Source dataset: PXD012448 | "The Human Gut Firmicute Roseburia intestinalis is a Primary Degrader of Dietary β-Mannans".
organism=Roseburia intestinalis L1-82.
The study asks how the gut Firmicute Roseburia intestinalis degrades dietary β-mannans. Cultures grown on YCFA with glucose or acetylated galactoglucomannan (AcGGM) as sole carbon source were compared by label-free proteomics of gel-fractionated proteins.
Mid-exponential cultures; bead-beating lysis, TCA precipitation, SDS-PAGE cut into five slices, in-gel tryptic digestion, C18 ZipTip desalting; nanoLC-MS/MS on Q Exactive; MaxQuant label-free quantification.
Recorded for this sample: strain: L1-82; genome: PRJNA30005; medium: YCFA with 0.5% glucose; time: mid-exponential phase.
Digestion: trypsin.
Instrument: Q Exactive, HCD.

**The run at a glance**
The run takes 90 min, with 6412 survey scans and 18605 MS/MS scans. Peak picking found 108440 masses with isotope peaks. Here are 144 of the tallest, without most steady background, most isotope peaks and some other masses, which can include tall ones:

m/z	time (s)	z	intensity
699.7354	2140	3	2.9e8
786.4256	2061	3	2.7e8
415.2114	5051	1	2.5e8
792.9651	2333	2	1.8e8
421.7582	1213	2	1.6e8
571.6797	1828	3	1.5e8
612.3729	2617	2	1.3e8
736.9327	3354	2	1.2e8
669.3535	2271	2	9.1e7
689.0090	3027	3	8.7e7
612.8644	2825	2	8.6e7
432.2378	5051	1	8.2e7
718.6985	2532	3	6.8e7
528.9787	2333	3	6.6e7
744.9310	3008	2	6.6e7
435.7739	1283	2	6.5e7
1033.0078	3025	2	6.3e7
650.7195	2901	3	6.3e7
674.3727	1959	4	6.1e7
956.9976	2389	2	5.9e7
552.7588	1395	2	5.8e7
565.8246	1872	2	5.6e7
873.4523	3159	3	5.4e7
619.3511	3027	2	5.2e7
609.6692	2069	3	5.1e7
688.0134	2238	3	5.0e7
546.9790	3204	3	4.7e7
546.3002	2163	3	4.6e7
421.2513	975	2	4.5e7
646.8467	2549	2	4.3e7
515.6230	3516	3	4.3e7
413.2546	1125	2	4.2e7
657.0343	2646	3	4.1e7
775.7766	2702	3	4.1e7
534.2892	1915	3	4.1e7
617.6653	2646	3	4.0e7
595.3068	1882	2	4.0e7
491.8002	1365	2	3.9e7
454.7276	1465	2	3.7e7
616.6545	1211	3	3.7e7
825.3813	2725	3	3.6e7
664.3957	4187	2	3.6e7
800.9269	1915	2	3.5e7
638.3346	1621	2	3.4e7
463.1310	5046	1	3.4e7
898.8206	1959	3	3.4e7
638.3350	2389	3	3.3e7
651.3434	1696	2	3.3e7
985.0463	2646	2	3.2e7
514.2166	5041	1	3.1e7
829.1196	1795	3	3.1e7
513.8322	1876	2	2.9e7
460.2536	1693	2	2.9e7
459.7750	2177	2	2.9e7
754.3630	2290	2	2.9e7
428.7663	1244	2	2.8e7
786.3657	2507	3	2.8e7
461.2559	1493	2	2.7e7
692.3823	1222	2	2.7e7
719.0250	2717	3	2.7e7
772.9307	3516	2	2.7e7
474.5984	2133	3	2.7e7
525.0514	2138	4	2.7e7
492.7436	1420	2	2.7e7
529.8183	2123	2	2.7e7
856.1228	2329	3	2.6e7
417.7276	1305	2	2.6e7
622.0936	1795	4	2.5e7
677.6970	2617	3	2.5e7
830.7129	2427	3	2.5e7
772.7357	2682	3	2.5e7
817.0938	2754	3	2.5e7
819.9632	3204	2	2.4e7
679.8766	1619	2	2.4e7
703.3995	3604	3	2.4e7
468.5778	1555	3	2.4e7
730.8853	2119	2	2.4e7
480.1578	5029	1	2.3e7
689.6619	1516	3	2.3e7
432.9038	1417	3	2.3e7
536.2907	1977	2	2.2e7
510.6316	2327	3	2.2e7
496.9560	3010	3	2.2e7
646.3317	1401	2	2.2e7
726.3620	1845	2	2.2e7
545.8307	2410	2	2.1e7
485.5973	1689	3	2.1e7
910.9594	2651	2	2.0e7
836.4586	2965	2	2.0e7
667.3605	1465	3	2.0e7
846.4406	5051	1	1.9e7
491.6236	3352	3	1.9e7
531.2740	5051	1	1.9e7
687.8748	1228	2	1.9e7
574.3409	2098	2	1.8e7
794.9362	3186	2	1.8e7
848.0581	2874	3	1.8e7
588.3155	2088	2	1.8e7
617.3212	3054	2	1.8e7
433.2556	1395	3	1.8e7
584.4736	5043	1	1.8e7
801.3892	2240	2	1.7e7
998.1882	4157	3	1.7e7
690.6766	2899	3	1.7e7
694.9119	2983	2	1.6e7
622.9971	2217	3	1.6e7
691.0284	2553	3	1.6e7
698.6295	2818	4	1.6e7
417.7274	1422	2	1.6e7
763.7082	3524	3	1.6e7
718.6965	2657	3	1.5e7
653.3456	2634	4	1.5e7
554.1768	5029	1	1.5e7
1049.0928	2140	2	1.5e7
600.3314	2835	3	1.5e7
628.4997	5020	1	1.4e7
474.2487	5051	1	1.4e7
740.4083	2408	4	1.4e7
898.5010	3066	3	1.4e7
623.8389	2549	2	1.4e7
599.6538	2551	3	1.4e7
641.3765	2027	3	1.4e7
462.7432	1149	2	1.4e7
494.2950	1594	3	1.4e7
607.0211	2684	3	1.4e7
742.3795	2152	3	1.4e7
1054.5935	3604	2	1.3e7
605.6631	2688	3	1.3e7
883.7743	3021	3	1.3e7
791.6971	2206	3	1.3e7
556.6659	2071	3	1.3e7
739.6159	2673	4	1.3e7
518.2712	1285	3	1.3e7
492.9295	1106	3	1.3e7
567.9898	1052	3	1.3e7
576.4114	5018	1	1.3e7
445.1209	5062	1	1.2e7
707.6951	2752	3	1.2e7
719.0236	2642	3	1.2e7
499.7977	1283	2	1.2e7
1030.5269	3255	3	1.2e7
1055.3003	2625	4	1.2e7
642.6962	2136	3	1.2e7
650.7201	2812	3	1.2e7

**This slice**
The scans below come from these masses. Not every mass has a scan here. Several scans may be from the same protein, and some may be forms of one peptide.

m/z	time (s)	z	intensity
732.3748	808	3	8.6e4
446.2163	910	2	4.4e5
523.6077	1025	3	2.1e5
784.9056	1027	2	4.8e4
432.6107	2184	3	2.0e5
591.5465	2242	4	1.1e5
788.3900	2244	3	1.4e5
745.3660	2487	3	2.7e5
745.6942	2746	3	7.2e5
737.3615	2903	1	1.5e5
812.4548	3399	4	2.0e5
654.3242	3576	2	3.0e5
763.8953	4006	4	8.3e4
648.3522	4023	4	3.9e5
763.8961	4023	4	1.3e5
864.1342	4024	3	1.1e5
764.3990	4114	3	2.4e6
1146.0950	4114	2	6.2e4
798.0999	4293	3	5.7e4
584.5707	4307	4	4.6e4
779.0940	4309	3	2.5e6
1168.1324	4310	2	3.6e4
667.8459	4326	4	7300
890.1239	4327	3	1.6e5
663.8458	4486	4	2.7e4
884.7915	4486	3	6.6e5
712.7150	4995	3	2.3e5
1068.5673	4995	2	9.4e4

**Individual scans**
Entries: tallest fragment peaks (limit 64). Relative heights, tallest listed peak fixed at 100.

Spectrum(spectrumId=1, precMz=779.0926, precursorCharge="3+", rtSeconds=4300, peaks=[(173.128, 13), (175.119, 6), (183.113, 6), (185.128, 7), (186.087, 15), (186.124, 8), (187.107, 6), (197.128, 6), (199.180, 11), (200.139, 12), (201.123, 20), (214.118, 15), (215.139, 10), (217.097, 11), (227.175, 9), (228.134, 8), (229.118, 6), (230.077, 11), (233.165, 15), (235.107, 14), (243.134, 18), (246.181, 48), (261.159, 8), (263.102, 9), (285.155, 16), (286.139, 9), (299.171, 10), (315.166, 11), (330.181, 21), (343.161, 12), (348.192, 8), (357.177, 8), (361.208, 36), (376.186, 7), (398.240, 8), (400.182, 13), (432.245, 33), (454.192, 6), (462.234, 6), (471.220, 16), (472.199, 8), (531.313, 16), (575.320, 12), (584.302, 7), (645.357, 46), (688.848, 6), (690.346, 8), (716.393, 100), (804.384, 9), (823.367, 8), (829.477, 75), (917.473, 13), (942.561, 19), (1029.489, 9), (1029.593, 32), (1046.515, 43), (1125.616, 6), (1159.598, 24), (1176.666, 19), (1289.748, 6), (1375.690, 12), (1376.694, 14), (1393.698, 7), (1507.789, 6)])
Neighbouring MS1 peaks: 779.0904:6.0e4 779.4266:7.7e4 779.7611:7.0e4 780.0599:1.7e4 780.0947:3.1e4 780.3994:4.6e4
Candidates, best first:
- AKDFIDNLEIFSLLANVADVK	firm
Ion assignments:
173.13  SL-CO internal
183.11  b2-NH3
185.13  LA internal
186.09  AN internal
186.12  NV-CO internal
199.18  LL-CO internal
200.14  b2
201.12  SL internal
214.12  NV internal
215.14  LE-CO internal
217.10  FS-H2O internal
227.18  LL internal
228.13  NL internal
229.12  ID internal
230.08  DN internal
233.17  FI-CO internal
235.11  FS internal
243.13  LE internal
246.18  y2
261.16  FI internal
263.10  DF internal
285.16  ANV internal
286.14  VAD internal
299.17  LAN internal
315.17  b3
330.18  IFS-H2O internal
343.16  IDN internal
348.19  IFS internal
357.18  NLE internal
361.21  y3
376.19  DFI internal
398.24  LANV internal
400.18  NVAD internal
432.25  y4
462.23  b4
531.31  y5
575.32  b5
645.36  y6
690.35  b6
716.39  y7
804.38  b7
829.48  y8
917.47  b8
942.56  y9
1029.49  b9-NH3
1029.59  y10
1046.52  b9
1159.60  b10
1176.67  y11
1289.75  y12
1375.69  b12-H2O
1376.69  b12-H2O isotope
1393.70  b12

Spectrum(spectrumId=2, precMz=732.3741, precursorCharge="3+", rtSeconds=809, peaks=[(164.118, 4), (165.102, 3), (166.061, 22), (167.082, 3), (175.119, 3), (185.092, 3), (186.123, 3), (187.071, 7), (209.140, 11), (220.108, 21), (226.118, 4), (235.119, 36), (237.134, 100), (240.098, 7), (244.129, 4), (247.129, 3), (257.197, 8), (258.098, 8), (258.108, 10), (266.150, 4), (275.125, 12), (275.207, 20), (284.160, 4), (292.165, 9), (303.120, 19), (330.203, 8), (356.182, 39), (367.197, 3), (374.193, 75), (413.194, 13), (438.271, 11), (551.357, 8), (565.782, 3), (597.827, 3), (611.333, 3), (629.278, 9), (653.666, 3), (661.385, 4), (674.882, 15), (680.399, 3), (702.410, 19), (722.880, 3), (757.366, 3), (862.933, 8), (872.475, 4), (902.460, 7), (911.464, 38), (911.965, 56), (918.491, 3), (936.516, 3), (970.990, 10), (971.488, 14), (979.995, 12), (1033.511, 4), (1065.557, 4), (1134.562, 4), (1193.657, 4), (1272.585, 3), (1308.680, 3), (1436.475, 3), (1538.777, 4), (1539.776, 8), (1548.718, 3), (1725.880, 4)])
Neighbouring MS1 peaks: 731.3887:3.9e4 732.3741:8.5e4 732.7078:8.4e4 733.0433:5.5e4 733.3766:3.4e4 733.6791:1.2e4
Candidates, best first:
- VHHPSVTEDKEQQELYKK	firm
Ion assignments:
167.08  PS-H2O internal
185.09  PS internal
209.14  a2
235.12  HP internal
237.13  b2
240.10  EQ-H2O internal
244.13  DK internal
247.13  HH-CO internal
257.20  y2-H2O
258.11  EQ internal
266.15  PSV-H2O internal
275.13  HH internal
275.21  y2
284.16  PSV internal
292.17  YK internal
356.18  b3-H2O
374.19  b3
438.27  y3
551.36  y4
565.78  b10 2+
629.28  PSVTED internal
653.67  y16 3+
680.40  y5
862.93  y14 2+
902.46  y15-H2O 2+
911.46  y15 2+
911.97  y15 2+ isotope
936.52  y7
970.99  y16-H2O 2+
971.49  y16-NH3 2+
980.00  y16 2+
1065.56  y8
1193.66  y9
1308.68  y10
1538.78  y12
1539.78  y12 isotope

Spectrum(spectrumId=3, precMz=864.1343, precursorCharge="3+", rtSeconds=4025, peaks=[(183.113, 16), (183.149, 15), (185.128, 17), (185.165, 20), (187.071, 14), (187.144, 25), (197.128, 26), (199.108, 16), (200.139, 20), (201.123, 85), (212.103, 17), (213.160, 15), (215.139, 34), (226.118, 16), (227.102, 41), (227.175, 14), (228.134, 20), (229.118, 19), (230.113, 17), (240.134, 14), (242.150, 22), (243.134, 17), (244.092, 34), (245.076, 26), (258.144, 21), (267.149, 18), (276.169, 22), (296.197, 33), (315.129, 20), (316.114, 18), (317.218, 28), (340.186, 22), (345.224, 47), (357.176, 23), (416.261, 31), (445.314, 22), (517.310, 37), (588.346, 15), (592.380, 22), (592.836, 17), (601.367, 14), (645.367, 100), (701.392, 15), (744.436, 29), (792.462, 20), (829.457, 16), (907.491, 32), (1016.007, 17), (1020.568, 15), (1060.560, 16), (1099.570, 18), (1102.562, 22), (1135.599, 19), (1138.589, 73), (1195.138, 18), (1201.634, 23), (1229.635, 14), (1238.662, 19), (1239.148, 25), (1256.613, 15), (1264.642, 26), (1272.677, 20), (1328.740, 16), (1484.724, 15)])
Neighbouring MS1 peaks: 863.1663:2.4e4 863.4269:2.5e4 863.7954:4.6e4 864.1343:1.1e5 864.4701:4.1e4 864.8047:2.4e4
Candidates, best first:
- LSIGTENIRDIIEDLDEAFKAVK selected as M+1	firm
Ion assignments:
183.11  b2-H2O
201.12  b2
240.13  SIG-H2O internal
258.14  SIG internal
296.20  b3-H2O
316.11  DEA internal
317.22  y3
357.18  ENI internal
445.31  y4
592.38  y5
792.46  y7
907.49  y8
1020.57  y9
1099.57  b10
1135.60  y10
1138.59  y20 2+
1195.14  y21 2+
1229.64  y22-H2O 2+
1238.66  y22 2+
1264.64  y11

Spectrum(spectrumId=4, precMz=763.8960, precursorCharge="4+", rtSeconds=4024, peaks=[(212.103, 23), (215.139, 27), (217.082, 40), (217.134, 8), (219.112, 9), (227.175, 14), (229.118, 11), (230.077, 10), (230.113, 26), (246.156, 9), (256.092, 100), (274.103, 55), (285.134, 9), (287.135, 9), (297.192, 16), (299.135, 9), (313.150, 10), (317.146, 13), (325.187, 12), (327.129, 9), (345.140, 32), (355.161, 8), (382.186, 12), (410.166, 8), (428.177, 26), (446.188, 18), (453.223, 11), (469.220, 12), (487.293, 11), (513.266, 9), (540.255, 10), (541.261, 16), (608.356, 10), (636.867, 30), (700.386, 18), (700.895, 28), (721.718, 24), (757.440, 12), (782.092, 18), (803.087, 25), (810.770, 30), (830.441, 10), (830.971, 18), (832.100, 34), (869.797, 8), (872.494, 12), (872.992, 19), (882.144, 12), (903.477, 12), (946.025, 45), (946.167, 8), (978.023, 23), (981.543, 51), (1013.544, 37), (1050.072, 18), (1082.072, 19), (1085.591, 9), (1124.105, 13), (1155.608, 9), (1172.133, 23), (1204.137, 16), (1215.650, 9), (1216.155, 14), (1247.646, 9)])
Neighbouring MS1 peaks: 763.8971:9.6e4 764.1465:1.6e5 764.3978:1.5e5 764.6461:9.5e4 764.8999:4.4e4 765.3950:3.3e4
Candidates, best first:
- DTGATISPFHAFM[Oxidation]FLQGLETLSLRVER	firm
Ion assignments:
212.10  TGA-H2O internal
215.14  TI internal
217.08  b2
219.11  AF internal
229.12  VE internal
230.11  TGA internal
256.09  b3-H2O
274.10  b3
285.13  FH internal
287.14  y2-NH3
317.15  a4
327.13  b4-H2O
345.14  b4
382.19  PFH internal
428.18  b5-H2O
446.19  b5
453.22  PFHA internal
469.22  SPFH internal
487.29  y8 2+
541.26  b6-H2O
608.36  y10 2+
636.87  y11 2+
700.90  y12 2+
721.72  y18 3+
757.44  y13 2+
803.09  y20 3+
830.97  y14 2+
832.10  y21 3+
869.80  y22 3+
903.48  y23 3+
946.03  y16-CH4SO 2+
946.17  y25 3+
978.02  y16 2+
981.54  y17-CH4SO 2+
1013.54  y17 2+
1050.07  y18-CH4SO 2+
1082.07  y18 2+
1085.59  y9-NH3
1155.61  y19 2+
1172.13  y20-CH4SO 2+
1204.14  y20 2+
1215.65  y21-CH4SO 2+
1216.16  y21-CH4SO 2+ isotope
1247.65  y21 2+

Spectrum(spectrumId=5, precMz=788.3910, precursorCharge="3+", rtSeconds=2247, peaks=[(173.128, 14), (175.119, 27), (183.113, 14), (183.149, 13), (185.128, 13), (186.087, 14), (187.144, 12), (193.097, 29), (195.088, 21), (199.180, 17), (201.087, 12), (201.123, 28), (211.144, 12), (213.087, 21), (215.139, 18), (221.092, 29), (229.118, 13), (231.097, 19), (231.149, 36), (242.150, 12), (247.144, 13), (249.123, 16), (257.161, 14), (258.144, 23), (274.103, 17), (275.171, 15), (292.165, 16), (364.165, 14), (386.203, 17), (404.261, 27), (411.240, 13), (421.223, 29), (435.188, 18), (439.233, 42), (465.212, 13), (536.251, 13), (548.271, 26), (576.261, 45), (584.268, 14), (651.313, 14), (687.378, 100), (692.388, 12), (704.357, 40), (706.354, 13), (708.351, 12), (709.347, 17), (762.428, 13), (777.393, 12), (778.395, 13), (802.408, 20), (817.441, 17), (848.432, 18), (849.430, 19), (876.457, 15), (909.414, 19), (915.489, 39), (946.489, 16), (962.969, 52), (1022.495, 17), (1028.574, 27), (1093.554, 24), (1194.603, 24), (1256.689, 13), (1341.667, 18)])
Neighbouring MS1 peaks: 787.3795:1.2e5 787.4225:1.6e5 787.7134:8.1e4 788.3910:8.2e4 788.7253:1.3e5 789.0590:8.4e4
Candidates, best first:
- KYFPN[Deamidated]GGGSIFTFEIKGDEQK	good
Ion assignments:
257.16  y2-H2O
258.14  y2-NH3
275.17  y2
292.17  b2
386.20  y3-H2O
411.24  a3
421.22  b3-H2O
439.23  b3
576.26  y5
651.31  b5
704.36  y6
709.35  b13 2+
817.44  y7
909.41  b9
946.49  y8
962.97  y18 2+
1022.50  b10
1093.55  y9
1194.60  y10
1341.67  y11

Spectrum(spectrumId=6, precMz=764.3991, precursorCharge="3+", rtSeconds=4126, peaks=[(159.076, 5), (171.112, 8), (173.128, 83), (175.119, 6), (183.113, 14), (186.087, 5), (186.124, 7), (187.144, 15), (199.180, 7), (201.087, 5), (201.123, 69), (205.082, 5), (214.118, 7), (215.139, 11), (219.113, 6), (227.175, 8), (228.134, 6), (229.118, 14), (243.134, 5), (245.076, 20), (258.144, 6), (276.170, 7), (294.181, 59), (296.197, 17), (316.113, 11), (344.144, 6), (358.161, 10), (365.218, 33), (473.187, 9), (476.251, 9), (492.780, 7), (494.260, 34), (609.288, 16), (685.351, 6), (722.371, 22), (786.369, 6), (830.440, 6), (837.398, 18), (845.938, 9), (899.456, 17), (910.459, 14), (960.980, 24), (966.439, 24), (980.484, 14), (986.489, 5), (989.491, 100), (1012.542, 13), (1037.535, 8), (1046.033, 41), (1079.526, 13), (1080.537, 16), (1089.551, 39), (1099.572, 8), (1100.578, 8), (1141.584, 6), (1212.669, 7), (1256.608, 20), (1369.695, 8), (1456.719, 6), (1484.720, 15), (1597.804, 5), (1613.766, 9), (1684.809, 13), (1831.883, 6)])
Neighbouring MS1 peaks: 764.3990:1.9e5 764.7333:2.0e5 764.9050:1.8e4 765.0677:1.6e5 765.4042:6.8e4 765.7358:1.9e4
Candidates, best first:
- LSIGTENIRDIIEDLDEAFK	firm
Ion assignments:
159.08  GT internal
171.11  IG internal
173.13  a2
183.11  y3 2+
199.18  II-CO internal
201.09  EA internal
201.12  b2
215.14  IE-CO internal
219.11  AF internal
227.18  II internal
228.13  NI internal
229.12  DI internal
243.13  IE internal
245.08  ED internal
258.14  SIG internal
276.17  y2-H2O
294.18  y2
296.20  b3-H2O
316.11  DEA internal
344.14  DLD internal
358.16  IED internal
365.22  y3
473.19  EDLD internal
476.25  y4-H2O
492.78  b9 2+
494.26  y4
609.29  y5
722.37  y6
837.40  y7
845.94  y14 2+
899.46  b16 2+
910.46  y15 2+
960.98  y16 2+
966.44  y8
980.48  y17-H2O 2+
989.49  y17 2+
1046.03  y18 2+
1079.53  y9
1080.54  y19-H2O 2+
1089.55  y19 2+
1099.57  b10
1100.58  b10 isotope

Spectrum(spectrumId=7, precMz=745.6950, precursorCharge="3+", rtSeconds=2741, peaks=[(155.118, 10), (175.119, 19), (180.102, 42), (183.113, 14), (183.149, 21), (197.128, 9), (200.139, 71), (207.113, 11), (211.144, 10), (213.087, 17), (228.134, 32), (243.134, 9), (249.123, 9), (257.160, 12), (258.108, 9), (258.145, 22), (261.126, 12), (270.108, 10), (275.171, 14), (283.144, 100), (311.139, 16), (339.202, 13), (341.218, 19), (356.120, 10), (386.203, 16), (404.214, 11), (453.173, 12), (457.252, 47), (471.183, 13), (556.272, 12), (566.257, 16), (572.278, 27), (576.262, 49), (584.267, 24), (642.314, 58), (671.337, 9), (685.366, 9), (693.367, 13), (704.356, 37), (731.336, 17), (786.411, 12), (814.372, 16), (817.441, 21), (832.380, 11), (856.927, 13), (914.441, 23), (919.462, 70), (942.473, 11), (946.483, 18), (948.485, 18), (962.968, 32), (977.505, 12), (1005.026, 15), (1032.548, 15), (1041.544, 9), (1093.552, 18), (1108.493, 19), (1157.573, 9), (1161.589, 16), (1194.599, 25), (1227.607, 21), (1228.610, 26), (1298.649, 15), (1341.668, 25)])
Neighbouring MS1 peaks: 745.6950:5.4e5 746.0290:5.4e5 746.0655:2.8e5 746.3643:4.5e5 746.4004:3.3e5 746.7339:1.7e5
Against scan 5, this peptide measures about 128.09 Da lighter. Shared peaks include that scan's y5, y6, y7, y8, y9, y10, y11 and y18 2+. Moved by the same mass: scan 5's b3 to 311.14 (b2 here).
Candidates, best first:
- YFPN[Deamidated]GGGSIFTFEIKGDEQK	good
Ion assignments:
257.16  y2-H2O
258.15  y2-NH3
270.11  PN[Deamidated]G internal
275.17  y2
283.14  a2
311.14  b2
386.20  y3-H2O
404.21  y3
471.18  PN[Deamidated]GGGS internal
576.26  y5
642.31  y18 3+
671.34  y11 2+
704.36  y6
817.44  y7
856.93  y16 2+
914.44  y17 2+
946.48  y8
962.97  y18 2+
1093.55  y9
1194.60  y10
1341.67  y11

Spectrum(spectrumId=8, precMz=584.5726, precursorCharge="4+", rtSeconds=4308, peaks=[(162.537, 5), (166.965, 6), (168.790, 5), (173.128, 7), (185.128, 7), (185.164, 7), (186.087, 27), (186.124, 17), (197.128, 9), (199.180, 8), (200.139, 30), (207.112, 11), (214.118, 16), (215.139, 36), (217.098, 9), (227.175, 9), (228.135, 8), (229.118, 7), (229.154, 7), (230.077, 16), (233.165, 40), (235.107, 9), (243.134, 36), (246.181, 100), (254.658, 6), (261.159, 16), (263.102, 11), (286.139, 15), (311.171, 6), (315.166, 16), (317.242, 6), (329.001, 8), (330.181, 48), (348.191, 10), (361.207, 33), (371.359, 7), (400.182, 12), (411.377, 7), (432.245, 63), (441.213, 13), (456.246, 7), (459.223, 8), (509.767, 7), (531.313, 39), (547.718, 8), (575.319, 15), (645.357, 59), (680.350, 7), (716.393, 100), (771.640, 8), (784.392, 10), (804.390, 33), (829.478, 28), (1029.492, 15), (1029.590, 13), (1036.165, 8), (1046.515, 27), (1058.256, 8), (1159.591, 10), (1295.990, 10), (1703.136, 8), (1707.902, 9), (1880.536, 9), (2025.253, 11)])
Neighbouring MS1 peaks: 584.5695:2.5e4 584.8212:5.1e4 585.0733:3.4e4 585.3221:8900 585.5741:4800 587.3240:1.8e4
Same neutral mass as scan 1, at another charge and at about the same time. Recurring here: scan 1's y2, y3, y4, y5, y6, y7, y8 and y10.
Candidates, best first:
- AKDFIDNLEIFSLLANVADVK	firm
Ion assignments:
185.13  LA internal
186.09  AN internal
186.12  NV-CO internal
199.18  LL-CO internal
200.14  b2
207.11  FS-CO internal
214.12  NV internal
215.14  LE-CO internal
217.10  FS-H2O internal
227.18  LL internal
228.14  NL internal
229.12  ID internal
229.15  y2-NH3
230.08  DN internal
233.17  FI-CO internal
235.11  FS internal
243.13  LE internal
246.18  y2
261.16  FI internal
263.10  DF internal
286.14  VAD internal
315.17  b3
330.18  IFS-H2O internal
348.19  IFS internal
361.21  y3
400.18  NVAD internal
432.25  y4
456.25  IDNL internal
531.31  y5
575.32  b5
645.36  y6
716.39  y7
804.39  b7
829.48  y8
1029.49  b9-NH3
1029.59  y10
1046.52  b9
1159.59  b10

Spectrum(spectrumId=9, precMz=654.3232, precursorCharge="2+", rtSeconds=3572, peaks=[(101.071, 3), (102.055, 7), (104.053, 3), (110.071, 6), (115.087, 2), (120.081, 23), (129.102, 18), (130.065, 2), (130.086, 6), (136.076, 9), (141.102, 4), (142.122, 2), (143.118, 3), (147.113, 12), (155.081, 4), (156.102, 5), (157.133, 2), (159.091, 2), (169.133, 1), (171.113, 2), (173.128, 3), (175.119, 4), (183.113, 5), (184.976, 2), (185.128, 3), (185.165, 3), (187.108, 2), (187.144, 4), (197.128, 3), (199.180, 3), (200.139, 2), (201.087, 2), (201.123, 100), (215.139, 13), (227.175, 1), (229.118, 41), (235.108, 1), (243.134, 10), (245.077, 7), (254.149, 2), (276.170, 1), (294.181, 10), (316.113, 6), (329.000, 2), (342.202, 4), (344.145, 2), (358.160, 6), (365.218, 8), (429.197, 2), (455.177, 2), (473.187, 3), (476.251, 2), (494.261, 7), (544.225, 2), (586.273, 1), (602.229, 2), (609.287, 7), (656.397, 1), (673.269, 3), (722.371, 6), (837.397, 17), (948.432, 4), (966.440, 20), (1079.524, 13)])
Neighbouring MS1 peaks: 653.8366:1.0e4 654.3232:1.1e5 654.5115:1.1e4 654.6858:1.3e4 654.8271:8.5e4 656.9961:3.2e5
Compared with scan 6, this peptide measures about 983.54 Da lighter. The peaks in common include scan 6's y2, y3, y4, y5, y6, y7, y8 and y9.
Candidates, best first:
- DIIEDLDEAFK	firm
Ion assignments:
102.06  imm. E
120.08  imm. F
129.10  y1-H2O
130.09  y1-NH3
147.11  y1
199.18  II-CO internal
201.09  EA internal
201.12  a2
215.14  IE-CO internal
227.18  II internal
229.12  b2
243.13  IE internal
245.08  ED internal
276.17  y2-H2O
294.18  y2
316.11  DEA internal
342.20  b3
344.15  DLD internal
358.16  IED internal
365.22  y3
429.20  LDEA internal
473.19  EDLD internal
476.25  y4-H2O
494.26  y4
586.27  b5
609.29  y5
722.37  y6
837.40  y7
948.43  y8-H2O
966.44  y8
1079.52  y9

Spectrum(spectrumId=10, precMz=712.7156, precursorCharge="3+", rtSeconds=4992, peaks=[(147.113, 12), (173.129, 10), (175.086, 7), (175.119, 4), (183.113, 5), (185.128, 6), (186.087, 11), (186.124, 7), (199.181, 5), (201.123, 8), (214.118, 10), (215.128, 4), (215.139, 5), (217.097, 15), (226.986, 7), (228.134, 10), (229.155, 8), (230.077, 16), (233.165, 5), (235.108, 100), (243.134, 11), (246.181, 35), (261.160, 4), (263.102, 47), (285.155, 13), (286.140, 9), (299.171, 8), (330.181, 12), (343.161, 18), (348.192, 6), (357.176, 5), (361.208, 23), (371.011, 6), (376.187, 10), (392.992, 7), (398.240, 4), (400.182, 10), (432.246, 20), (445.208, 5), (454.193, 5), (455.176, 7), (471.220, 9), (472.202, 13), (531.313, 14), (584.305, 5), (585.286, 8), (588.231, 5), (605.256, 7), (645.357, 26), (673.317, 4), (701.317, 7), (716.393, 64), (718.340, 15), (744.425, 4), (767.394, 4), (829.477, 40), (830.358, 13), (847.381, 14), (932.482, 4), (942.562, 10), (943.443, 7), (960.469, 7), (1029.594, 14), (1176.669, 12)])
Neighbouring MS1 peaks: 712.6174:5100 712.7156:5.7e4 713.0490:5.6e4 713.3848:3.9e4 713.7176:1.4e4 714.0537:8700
Compared with scan 1, the neutral mass is about 199.13 Da lighter. The peaks in common include scan 1's y4, y5, y6, y7, y8, y9, y10 and y11. Moved by the same mass: scan 1's b4 to 263.10 (b2 here), b5 to 376.19 (b3 here), b7 to 605.26 (b5 here), b8 to 718.34 (b6 here), b9 to 847.38 (b7 here).
Candidates, best first:
- DFIDNLEIFSLLANVADVK	firm
Ion assignments:
147.11  y1
173.13  SL-CO internal
183.11  SL-H2O internal
185.13  LA internal
186.09  AN internal
186.12  NV-CO internal
201.12  SL internal
214.12  NV internal
215.14  LE-CO internal
228.13  NL internal
229.16  y2-NH3
230.08  DN internal
233.17  FI-CO internal
235.11  a2
243.13  LE internal
246.18  y2
261.16  FI internal
263.10  b2
285.16  ANV internal
286.14  VAD internal
299.17  LAN internal
343.16  IDN internal
348.19  a3
357.18  NLE internal
361.21  y3
376.19  b3
398.24  LANV internal
400.18  NVAD internal
432.25  y4
472.20  DNLE internal
531.31  y5
588.23  b5-NH3
605.26  b5
645.36  y6
701.32  b6-NH3
716.39  y7
718.34  b6
829.48  y8
830.36  b7-NH3
847.38  b7
942.56  y9
943.44  b8-NH3
960.47  b8
1029.59  y10
1176.67  y11

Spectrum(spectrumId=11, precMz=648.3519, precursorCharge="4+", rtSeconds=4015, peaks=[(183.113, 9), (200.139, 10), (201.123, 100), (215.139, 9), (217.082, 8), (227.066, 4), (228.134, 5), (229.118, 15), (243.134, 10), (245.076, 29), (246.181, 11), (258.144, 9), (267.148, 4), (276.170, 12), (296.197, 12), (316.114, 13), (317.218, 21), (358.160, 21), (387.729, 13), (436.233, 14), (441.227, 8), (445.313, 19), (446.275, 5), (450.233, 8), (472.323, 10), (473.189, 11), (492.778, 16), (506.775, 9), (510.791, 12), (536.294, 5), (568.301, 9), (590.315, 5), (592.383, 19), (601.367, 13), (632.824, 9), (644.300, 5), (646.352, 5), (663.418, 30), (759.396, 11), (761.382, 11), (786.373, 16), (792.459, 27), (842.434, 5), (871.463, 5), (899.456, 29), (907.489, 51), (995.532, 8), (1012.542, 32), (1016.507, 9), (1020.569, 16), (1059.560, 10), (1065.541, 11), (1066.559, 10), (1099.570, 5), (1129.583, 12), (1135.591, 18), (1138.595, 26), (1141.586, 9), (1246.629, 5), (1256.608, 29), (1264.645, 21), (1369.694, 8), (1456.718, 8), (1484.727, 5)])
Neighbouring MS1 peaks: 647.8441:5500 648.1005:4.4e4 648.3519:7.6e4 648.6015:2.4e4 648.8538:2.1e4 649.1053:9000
Candidates, best first:
- LSIGTENIRDIIEDLDEAFKAVK selected as M+1	firm
Ion assignments:
183.11  b2-H2O
200.14  KA internal
201.12  b2
215.14  IE-CO internal
217.08  ED-CO internal
227.07  ED-H2O internal
228.13  NI internal
229.12  DI internal
243.13  IE internal
245.08  ED internal
246.18  y2
258.14  SIG internal
276.17  FK internal
296.20  b3-H2O
316.11  DEA internal
317.22  y3
358.16  IED internal
387.73  y7-H2O 2+
445.31  y4
446.28  FKAV internal
473.19  EDLD internal
492.78  b9 2+
510.79  y9 2+
568.30  y10 2+
592.38  y5
632.82  y11 2+
663.42  y6
759.40  y20 3+
792.46  y7
899.46  b16 2+
907.49  y8
1020.57  y9
1059.56  y18 2+
1099.57  b10
1129.58  y20-H2O 2+
1135.59  y10
1138.60  y20 2+
1246.63  y11-H2O
1264.65  y11

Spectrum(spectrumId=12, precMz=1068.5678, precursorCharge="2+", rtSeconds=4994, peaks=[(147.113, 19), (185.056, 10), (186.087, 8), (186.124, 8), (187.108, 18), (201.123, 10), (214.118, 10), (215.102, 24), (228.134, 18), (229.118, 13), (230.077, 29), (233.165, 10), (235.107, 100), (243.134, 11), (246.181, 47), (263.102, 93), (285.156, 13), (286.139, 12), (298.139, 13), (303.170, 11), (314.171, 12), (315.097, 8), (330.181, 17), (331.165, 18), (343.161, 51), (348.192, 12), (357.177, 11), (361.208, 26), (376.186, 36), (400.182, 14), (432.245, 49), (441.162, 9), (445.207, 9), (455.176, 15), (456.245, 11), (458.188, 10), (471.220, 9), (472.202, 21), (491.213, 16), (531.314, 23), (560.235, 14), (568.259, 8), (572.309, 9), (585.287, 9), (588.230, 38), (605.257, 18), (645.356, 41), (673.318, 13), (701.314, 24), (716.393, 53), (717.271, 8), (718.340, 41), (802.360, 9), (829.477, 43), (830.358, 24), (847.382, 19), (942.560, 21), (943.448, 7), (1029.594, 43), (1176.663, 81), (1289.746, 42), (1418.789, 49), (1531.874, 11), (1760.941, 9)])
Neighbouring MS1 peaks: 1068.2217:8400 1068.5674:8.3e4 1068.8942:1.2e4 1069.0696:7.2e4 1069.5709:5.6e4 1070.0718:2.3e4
Same neutral mass as scan 10, at another charge and at about the same time. Shared peaks include that scan's y4, y5, y6, y7, y8, y9, y10 and y11.
Candidates, best first:
- DFIDNLEIFSLLANVADVK	firm
Ion assignments:
147.11  y1
186.09  AN internal
186.12  NV-CO internal
187.11  DV-CO internal
201.12  SL internal
214.12  NV internal
215.10  DV internal
228.13  NL internal
229.12  ID internal
230.08  DN internal
235.11  a2
243.13  LE internal
246.18  y2
263.10  b2
285.16  ANV internal
286.14  VAD internal
343.16  IDN internal
348.19  a3
357.18  NLE internal
361.21  y3
376.19  b3
400.18  NVAD internal
432.25  y4
456.25  IDNL internal
472.20  DNLE internal
491.21  b4
531.31  y5
588.23  b5-NH3
605.26  b5
645.36  y6
701.31  b6-NH3
716.39  y7
718.34  b6
829.48  y8
830.36  b7-NH3
847.38  b7
942.56  y9
943.45  b8-NH3
1029.59  y10
1176.66  y11
1289.75  y12
1418.79  y13
1531.87  y14
1760.94  y16

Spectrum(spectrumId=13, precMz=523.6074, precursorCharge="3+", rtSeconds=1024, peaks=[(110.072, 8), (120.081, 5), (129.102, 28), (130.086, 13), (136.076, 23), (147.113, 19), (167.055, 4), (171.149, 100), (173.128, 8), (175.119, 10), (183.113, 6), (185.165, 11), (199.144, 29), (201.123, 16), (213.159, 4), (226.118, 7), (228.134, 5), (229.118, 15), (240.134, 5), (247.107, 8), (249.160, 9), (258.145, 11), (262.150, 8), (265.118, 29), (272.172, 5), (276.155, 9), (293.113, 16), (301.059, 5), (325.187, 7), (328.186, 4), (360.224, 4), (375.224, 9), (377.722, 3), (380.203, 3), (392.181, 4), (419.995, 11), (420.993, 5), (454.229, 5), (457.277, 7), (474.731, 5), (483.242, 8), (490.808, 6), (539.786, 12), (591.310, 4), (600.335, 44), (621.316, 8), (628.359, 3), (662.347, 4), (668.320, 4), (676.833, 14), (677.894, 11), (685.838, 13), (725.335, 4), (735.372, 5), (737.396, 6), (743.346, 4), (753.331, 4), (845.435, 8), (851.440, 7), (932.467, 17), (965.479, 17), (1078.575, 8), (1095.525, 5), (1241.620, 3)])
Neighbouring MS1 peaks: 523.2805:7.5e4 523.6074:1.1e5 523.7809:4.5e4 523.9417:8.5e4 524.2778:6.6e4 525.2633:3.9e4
Candidates, best first:
- VVEYLNNHPQVEK	firm
Ion assignments:
110.07  imm. H
129.10  y1-H2O
130.09  y1-NH3
136.08  imm. Y
147.11  y1
171.15  a2
199.14  b2
201.12  VE-CO internal
226.12  PQ internal
228.13  LN internal
229.12  VE internal
258.15  y2-H2O
265.12  EY-CO internal
276.16  y2
293.11  EY internal
325.19  PQV internal
328.19  b3
375.22  y3
392.18  VEY internal
454.23  PQVE internal
474.73  y8-NH3 2+
483.24  y8 2+
539.79  y9 2+
600.34  y5
621.32  y10 2+
676.83  y11-H2O 2+
685.84  y11 2+
735.37  y12 2+
737.40  y6
851.44  y7
965.48  y8
1241.62  y10

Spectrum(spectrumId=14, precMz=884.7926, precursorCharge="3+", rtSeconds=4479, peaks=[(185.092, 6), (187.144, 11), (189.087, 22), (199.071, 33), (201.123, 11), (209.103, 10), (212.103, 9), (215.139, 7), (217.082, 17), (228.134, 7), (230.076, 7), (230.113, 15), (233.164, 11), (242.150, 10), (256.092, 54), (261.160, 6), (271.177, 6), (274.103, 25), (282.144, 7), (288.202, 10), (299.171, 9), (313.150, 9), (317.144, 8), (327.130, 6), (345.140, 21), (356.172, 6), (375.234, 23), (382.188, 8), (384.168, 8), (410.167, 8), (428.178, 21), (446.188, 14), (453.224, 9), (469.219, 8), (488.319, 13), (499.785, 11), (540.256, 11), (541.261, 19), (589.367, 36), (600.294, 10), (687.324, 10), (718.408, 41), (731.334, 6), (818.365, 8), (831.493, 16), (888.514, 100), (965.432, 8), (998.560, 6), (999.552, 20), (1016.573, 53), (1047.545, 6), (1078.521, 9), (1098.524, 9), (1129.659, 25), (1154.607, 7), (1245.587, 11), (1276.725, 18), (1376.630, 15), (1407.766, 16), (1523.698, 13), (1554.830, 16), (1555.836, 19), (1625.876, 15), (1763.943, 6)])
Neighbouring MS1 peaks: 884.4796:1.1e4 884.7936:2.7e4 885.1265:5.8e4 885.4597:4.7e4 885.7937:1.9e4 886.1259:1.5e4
Relative to scan 4, the neutral mass is about 400.20 Da lighter. Shared peaks include scan 4's b2, b3, b4 and b5. Shifted by that mass, divided by the ion's charge: that scan's y21 2+ to 1047.55 (y18 2+ here).
Candidates, best first:
- DTGATISPFHAFMFLQGLETLSLR	firm
Ion assignments:
185.09  SP internal
187.14  TI-CO internal
189.09  a2
199.07  b2-H2O
201.12  IS internal
209.10  HA internal
212.10  TGA-H2O internal
215.14  TI internal
217.08  b2
230.11  TGA internal
233.16  FL-CO internal
242.15  LQ internal
256.09  b3-H2O
261.16  FL internal
271.18  y2-NH3
274.10  b3
288.20  y2
299.17  LQG internal
317.14  a4
327.13  b4-H2O
345.14  b4
356.17  FHA internal
375.23  y3
382.19  PFH internal
428.18  b5-H2O
446.19  b5
453.22  PFHA internal
469.22  SPFH internal
488.32  y4
499.79  y9-H2O 2+
541.26  b6-H2O
589.37  y5
600.29  PFHAF internal
718.41  y6
731.33  PFHAFM internal
831.49  y7
888.51  y8
998.56  y9-H2O
999.55  y9-NH3
1016.57  y9
1047.55  y18 2+
1098.52  b11
1129.66  y10
1154.61  y20 2+
1245.59  b12
1276.73  y11
1376.63  b13
1407.77  y12
1523.70  b14
1554.83  y13
1555.84  y13 isotope
1625.88  y14

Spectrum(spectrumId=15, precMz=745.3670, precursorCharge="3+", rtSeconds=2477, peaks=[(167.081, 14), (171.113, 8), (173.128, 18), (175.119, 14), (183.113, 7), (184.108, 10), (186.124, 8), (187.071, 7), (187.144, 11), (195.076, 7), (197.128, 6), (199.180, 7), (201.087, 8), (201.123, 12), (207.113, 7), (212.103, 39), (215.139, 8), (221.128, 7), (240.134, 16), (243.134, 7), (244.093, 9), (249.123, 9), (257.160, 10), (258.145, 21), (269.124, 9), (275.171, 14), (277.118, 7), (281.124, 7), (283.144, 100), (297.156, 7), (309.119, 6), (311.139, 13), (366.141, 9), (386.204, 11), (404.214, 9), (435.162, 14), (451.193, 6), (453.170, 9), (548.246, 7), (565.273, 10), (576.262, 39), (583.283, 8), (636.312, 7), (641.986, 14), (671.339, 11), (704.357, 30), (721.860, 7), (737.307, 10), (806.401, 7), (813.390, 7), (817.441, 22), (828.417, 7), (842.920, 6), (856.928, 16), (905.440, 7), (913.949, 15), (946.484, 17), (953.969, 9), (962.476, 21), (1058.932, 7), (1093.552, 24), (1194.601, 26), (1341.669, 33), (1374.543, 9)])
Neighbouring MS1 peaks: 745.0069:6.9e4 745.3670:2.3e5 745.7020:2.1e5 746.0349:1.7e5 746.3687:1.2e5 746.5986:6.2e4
Against scan 7, this peptide measures about 0.98 Da lighter. Recurring here: scan 7's y6, y7, y8, y9, y10, y11, y11 2+ and y16 2+. Moved by the same mass, divided by the ion's charge: that scan's y17 2+ to 913.95, y18 2+ to 962.48, y18 3+ to 641.99.
Candidates, best first:
- YFPNGGGSIFTFEIKGDEQK	firm
Ion assignments:
173.13  SI-CO internal
183.11  SI-H2O internal
184.11  PN-CO internal
186.12  KG internal
201.12  SI internal
212.10  PN internal
215.14  EI-CO internal
221.13  FT-CO internal
243.13  EI internal
249.12  FT internal
257.16  y2-H2O
258.15  y2-NH3
269.12  PNG internal
275.17  y2
277.12  FE internal
283.14  a2
311.14  b2
386.20  y3-H2O
404.21  y3
576.26  y5
641.99  y18 3+
671.34  y11 2+
704.36  y6
817.44  y7
828.42  y15 2+
856.93  y16 2+
905.44  y17-NH3 2+
913.95  y17 2+
946.48  y8
953.97  y18-NH3 2+
962.48  y18 2+
1093.55  y9
1194.60  y10
1341.67  y11

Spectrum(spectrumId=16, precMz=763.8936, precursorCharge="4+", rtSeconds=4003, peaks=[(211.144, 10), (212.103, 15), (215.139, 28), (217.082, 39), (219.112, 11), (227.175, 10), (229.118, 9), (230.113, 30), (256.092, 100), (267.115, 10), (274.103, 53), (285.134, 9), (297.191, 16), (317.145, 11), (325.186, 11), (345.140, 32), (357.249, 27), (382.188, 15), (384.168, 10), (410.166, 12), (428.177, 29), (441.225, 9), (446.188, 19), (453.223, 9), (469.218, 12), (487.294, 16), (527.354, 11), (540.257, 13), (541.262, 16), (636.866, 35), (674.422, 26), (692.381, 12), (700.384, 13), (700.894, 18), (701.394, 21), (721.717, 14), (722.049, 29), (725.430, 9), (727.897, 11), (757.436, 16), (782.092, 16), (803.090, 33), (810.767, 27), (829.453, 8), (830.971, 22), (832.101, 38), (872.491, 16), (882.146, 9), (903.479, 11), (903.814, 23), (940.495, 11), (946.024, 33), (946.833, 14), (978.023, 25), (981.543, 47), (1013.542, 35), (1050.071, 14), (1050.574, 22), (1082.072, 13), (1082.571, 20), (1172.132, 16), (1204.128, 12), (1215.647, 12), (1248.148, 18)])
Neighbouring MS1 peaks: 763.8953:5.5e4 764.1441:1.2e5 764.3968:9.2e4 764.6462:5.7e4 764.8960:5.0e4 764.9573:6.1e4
Same precursor as scan 4 and at about the same time. Recurring here: that scan's y16 2+, y17 2+, y18 2+, y18 3+, y20 2+, y20 3+, y21 3+ and y23 3+.
Candidates, best first:
- DTGATISPFHAFM[Oxidation]FLQGLETLSLRVER	firm
Ion assignments:
212.10  TGA-H2O internal
215.14  TI internal
217.08  b2
219.11  AF internal
229.12  VE internal
230.11  TGA internal
256.09  b3-H2O
274.10  b3
285.13  FH internal
317.15  a4
345.14  b4
382.19  PFH internal
428.18  b5-H2O
446.19  b5
453.22  PFHA internal
469.22  SPFH internal
487.29  y8 2+
541.26  b6-H2O
636.87  y11 2+
692.38  y12-NH3 2+
700.89  y12 2+
701.39  y12 2+ isotope
721.72  y18 3+
722.05  y18 3+ isotope
757.44  y13 2+
803.09  y20 3+
830.97  y14 2+
832.10  y21 3+
903.48  y23 3+
903.81  y23 3+ isotope
946.02  y16-CH4SO 2+
978.02  y16 2+
981.54  y17-CH4SO 2+
1013.54  y17 2+
1050.07  y18-CH4SO 2+
1050.57  y18-CH4SO 2+ isotope
1082.07  y18 2+
1082.57  y18 2+ isotope
1172.13  y20-CH4SO 2+
1204.13  y20 2+

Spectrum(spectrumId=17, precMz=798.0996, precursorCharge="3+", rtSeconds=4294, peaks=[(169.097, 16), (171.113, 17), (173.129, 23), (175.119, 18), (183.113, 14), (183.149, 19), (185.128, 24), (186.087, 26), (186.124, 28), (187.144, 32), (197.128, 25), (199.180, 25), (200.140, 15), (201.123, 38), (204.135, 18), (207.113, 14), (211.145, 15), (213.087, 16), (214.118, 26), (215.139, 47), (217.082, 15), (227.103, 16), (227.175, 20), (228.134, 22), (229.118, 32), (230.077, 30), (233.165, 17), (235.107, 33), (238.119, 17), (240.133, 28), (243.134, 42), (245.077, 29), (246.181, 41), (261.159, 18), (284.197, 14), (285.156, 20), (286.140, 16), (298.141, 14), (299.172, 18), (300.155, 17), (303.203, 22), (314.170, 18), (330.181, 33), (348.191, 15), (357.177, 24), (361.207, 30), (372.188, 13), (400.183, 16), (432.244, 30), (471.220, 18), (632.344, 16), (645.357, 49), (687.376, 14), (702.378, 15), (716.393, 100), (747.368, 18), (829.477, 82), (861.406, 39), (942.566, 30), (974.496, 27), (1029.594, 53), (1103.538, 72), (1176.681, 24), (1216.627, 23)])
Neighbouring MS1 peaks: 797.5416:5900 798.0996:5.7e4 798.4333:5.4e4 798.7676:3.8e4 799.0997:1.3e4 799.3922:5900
Candidates, best first:
- AK[Carbamidomethyl]DFIDNLEIFSLLANVADVK	speculative
- AKD[Carbamidomethyl]FIDNLEIFSLLANVADVK	speculative
- [Carbamidomethyl]-AKDFIDNLEIFSLLANVADVK	speculative
Same sequence; the site is what is uncertain.
Ion assignments (top candidate):
171.11  VA internal
173.13  SL-CO internal
183.11  SL-H2O internal
185.13  LA internal
186.09  AN internal
186.12  NV-CO internal
199.18  LL-CO internal
200.14  NL-CO internal
201.12  SL internal
207.11  FS-CO internal
214.12  NV internal
215.14  LE-CO internal
227.18  LL internal
228.13  NL internal
229.12  ID internal
230.08  DN internal
233.17  FI-CO internal
235.11  FS internal
240.13  b2-NH3
243.13  LE internal
246.18  y2
261.16  FI internal
285.16  ANV internal
286.14  VAD internal
299.17  LAN internal
330.18  IFS-H2O internal
348.19  IFS internal
357.18  NLE internal
361.21  y3
372.19  b3
400.18  NVAD internal
432.24  y4
632.34  b5
645.36  y6
716.39  y7
747.37  b6
829.48  y8
861.41  b7
942.57  y9
974.50  b8
1029.59  y10
1103.54  b9
1216.63  b10

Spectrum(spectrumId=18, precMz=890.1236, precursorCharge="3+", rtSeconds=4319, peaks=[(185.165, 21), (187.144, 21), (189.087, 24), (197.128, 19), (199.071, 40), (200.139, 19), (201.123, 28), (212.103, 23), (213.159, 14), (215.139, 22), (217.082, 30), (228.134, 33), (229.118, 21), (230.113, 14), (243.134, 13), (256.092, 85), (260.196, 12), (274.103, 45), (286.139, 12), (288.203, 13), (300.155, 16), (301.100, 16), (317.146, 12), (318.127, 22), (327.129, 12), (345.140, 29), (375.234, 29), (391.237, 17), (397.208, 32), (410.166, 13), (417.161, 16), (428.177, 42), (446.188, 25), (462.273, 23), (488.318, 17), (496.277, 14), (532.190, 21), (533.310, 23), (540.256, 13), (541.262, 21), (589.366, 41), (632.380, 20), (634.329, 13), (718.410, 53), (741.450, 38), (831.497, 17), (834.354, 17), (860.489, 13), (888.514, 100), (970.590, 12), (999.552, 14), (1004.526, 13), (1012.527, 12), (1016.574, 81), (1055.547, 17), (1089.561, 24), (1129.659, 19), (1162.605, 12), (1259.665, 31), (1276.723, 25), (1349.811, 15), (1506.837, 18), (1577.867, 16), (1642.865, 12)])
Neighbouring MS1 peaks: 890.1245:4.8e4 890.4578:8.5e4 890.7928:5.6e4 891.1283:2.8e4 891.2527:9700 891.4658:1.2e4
Relative to scan 14, this peptide measures about 15.99 Da heavier. Shared peaks include scan 14's y4, y5, y6, y7, y8, y9, y10 and y11. Moved by the same mass, divided by the ion's charge: that scan's y18 2+ to 1055.55, y20 2+ to 1162.61.
Candidates, best first:
- DTGATISPFHAFM[Oxidation]FLQGLETLSLR	firm
Ion assignments:
187.14  TI-CO internal
189.09  a2
197.13  TI-H2O internal
199.07  b2-H2O
201.12  IS internal
212.10  TGA-H2O internal
215.14  TI internal
217.08  b2
230.11  TGA internal
243.13  LE internal
256.09  b3-H2O
274.10  b3
288.20  y2
300.16  GLE internal
317.15  a4
327.13  b4-H2O
345.14  b4
375.23  y3
428.18  b5-H2O
446.19  b5
488.32  y4
541.26  b6-H2O
589.37  y5
718.41  y6
831.50  y7
888.51  y8
999.55  y9-NH3
1016.57  y9
1055.55  y18 2+
1129.66  y10
1162.61  y20 2+
1276.72  y11
1506.84  y13-CH4SO
1577.87  y14-CH4SO

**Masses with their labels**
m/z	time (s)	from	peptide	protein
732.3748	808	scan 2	VHHPSVTEDKEQQELYKK	L-methionine gamma-lyase (C7GAZ7)
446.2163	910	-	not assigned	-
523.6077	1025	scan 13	VVEYLNNHPQVEK	L-methionine gamma-lyase (C7GAZ7)
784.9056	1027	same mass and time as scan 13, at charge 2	VVEYLNNHPQVEK	L-methionine gamma-lyase (C7GAZ7)
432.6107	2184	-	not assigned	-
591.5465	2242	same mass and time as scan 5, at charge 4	KYFPN[Deamidated]GGGSIFTFEIKGDEQK	L-methionine gamma-lyase (C7GAZ7)
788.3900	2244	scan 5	KYFPN[Deamidated]GGGSIFTFEIKGDEQK	L-methionine gamma-lyase (C7GAZ7)
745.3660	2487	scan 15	YFPNGGGSIFTFEIKGDEQK	L-methionine gamma-lyase (C7GAZ7)
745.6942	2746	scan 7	YFPN[Deamidated]GGGSIFTFEIKGDEQK	L-methionine gamma-lyase (C7GAZ7)
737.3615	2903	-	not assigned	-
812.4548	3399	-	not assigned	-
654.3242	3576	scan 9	DIIEDLDEAFK	L-methionine gamma-lyase (C7GAZ7)
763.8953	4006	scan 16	DTGATISPFHAFM[Oxidation]FLQGLETLSLRVER	L-methionine gamma-lyase (C7GAZ7)
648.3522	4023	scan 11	LSIGTENIRDIIEDLDEAFKAVK selected as M+1	L-methionine gamma-lyase (C7GAZ7)
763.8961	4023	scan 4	DTGATISPFHAFM[Oxidation]FLQGLETLSLRVER	L-methionine gamma-lyase (C7GAZ7)
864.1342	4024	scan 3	LSIGTENIRDIIEDLDEAFKAVK selected as M+1	L-methionine gamma-lyase (C7GAZ7)
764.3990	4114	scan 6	LSIGTENIRDIIEDLDEAFK	L-methionine gamma-lyase (C7GAZ7)
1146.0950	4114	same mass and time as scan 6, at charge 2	LSIGTENIRDIIEDLDEAFK	L-methionine gamma-lyase (C7GAZ7)
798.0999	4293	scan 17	AK[Carbamidomethyl]DFIDNLEIFSLLANVADVK (only a guess)	L-methionine gamma-lyase (C7GAZ7), if the peptide is right
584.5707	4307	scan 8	AKDFIDNLEIFSLLANVADVK	L-methionine gamma-lyase (C7GAZ7)
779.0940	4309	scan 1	AKDFIDNLEIFSLLANVADVK	L-methionine gamma-lyase (C7GAZ7)
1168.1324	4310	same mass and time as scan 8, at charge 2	AKDFIDNLEIFSLLANVADVK	L-methionine gamma-lyase (C7GAZ7)
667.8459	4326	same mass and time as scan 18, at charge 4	DTGATISPFHAFM[Oxidation]FLQGLETLSLR	L-methionine gamma-lyase (C7GAZ7)
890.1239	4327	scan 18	DTGATISPFHAFM[Oxidation]FLQGLETLSLR	L-methionine gamma-lyase (C7GAZ7)
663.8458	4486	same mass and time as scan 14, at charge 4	DTGATISPFHAFMFLQGLETLSLR	L-methionine gamma-lyase (C7GAZ7)
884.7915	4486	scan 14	DTGATISPFHAFMFLQGLETLSLR	L-methionine gamma-lyase (C7GAZ7)
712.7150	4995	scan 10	DFIDNLEIFSLLANVADVK	L-methionine gamma-lyase (C7GAZ7)
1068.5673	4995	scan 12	DFIDNLEIFSLLANVADVK	L-methionine gamma-lyase (C7GAZ7)

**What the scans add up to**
- Scans 1, 2, 3, 4, 5, 6, 7, 8, 9, 10, 11, 12, 13, 14, 15, 16 and 18: 11 peptides of L-methionine gamma-lyase (mgl_2, C7GAZ7). These scans cover residues 277-303, 311-382 and 413-435 of its 435 residues. Scan 17 may belong here too.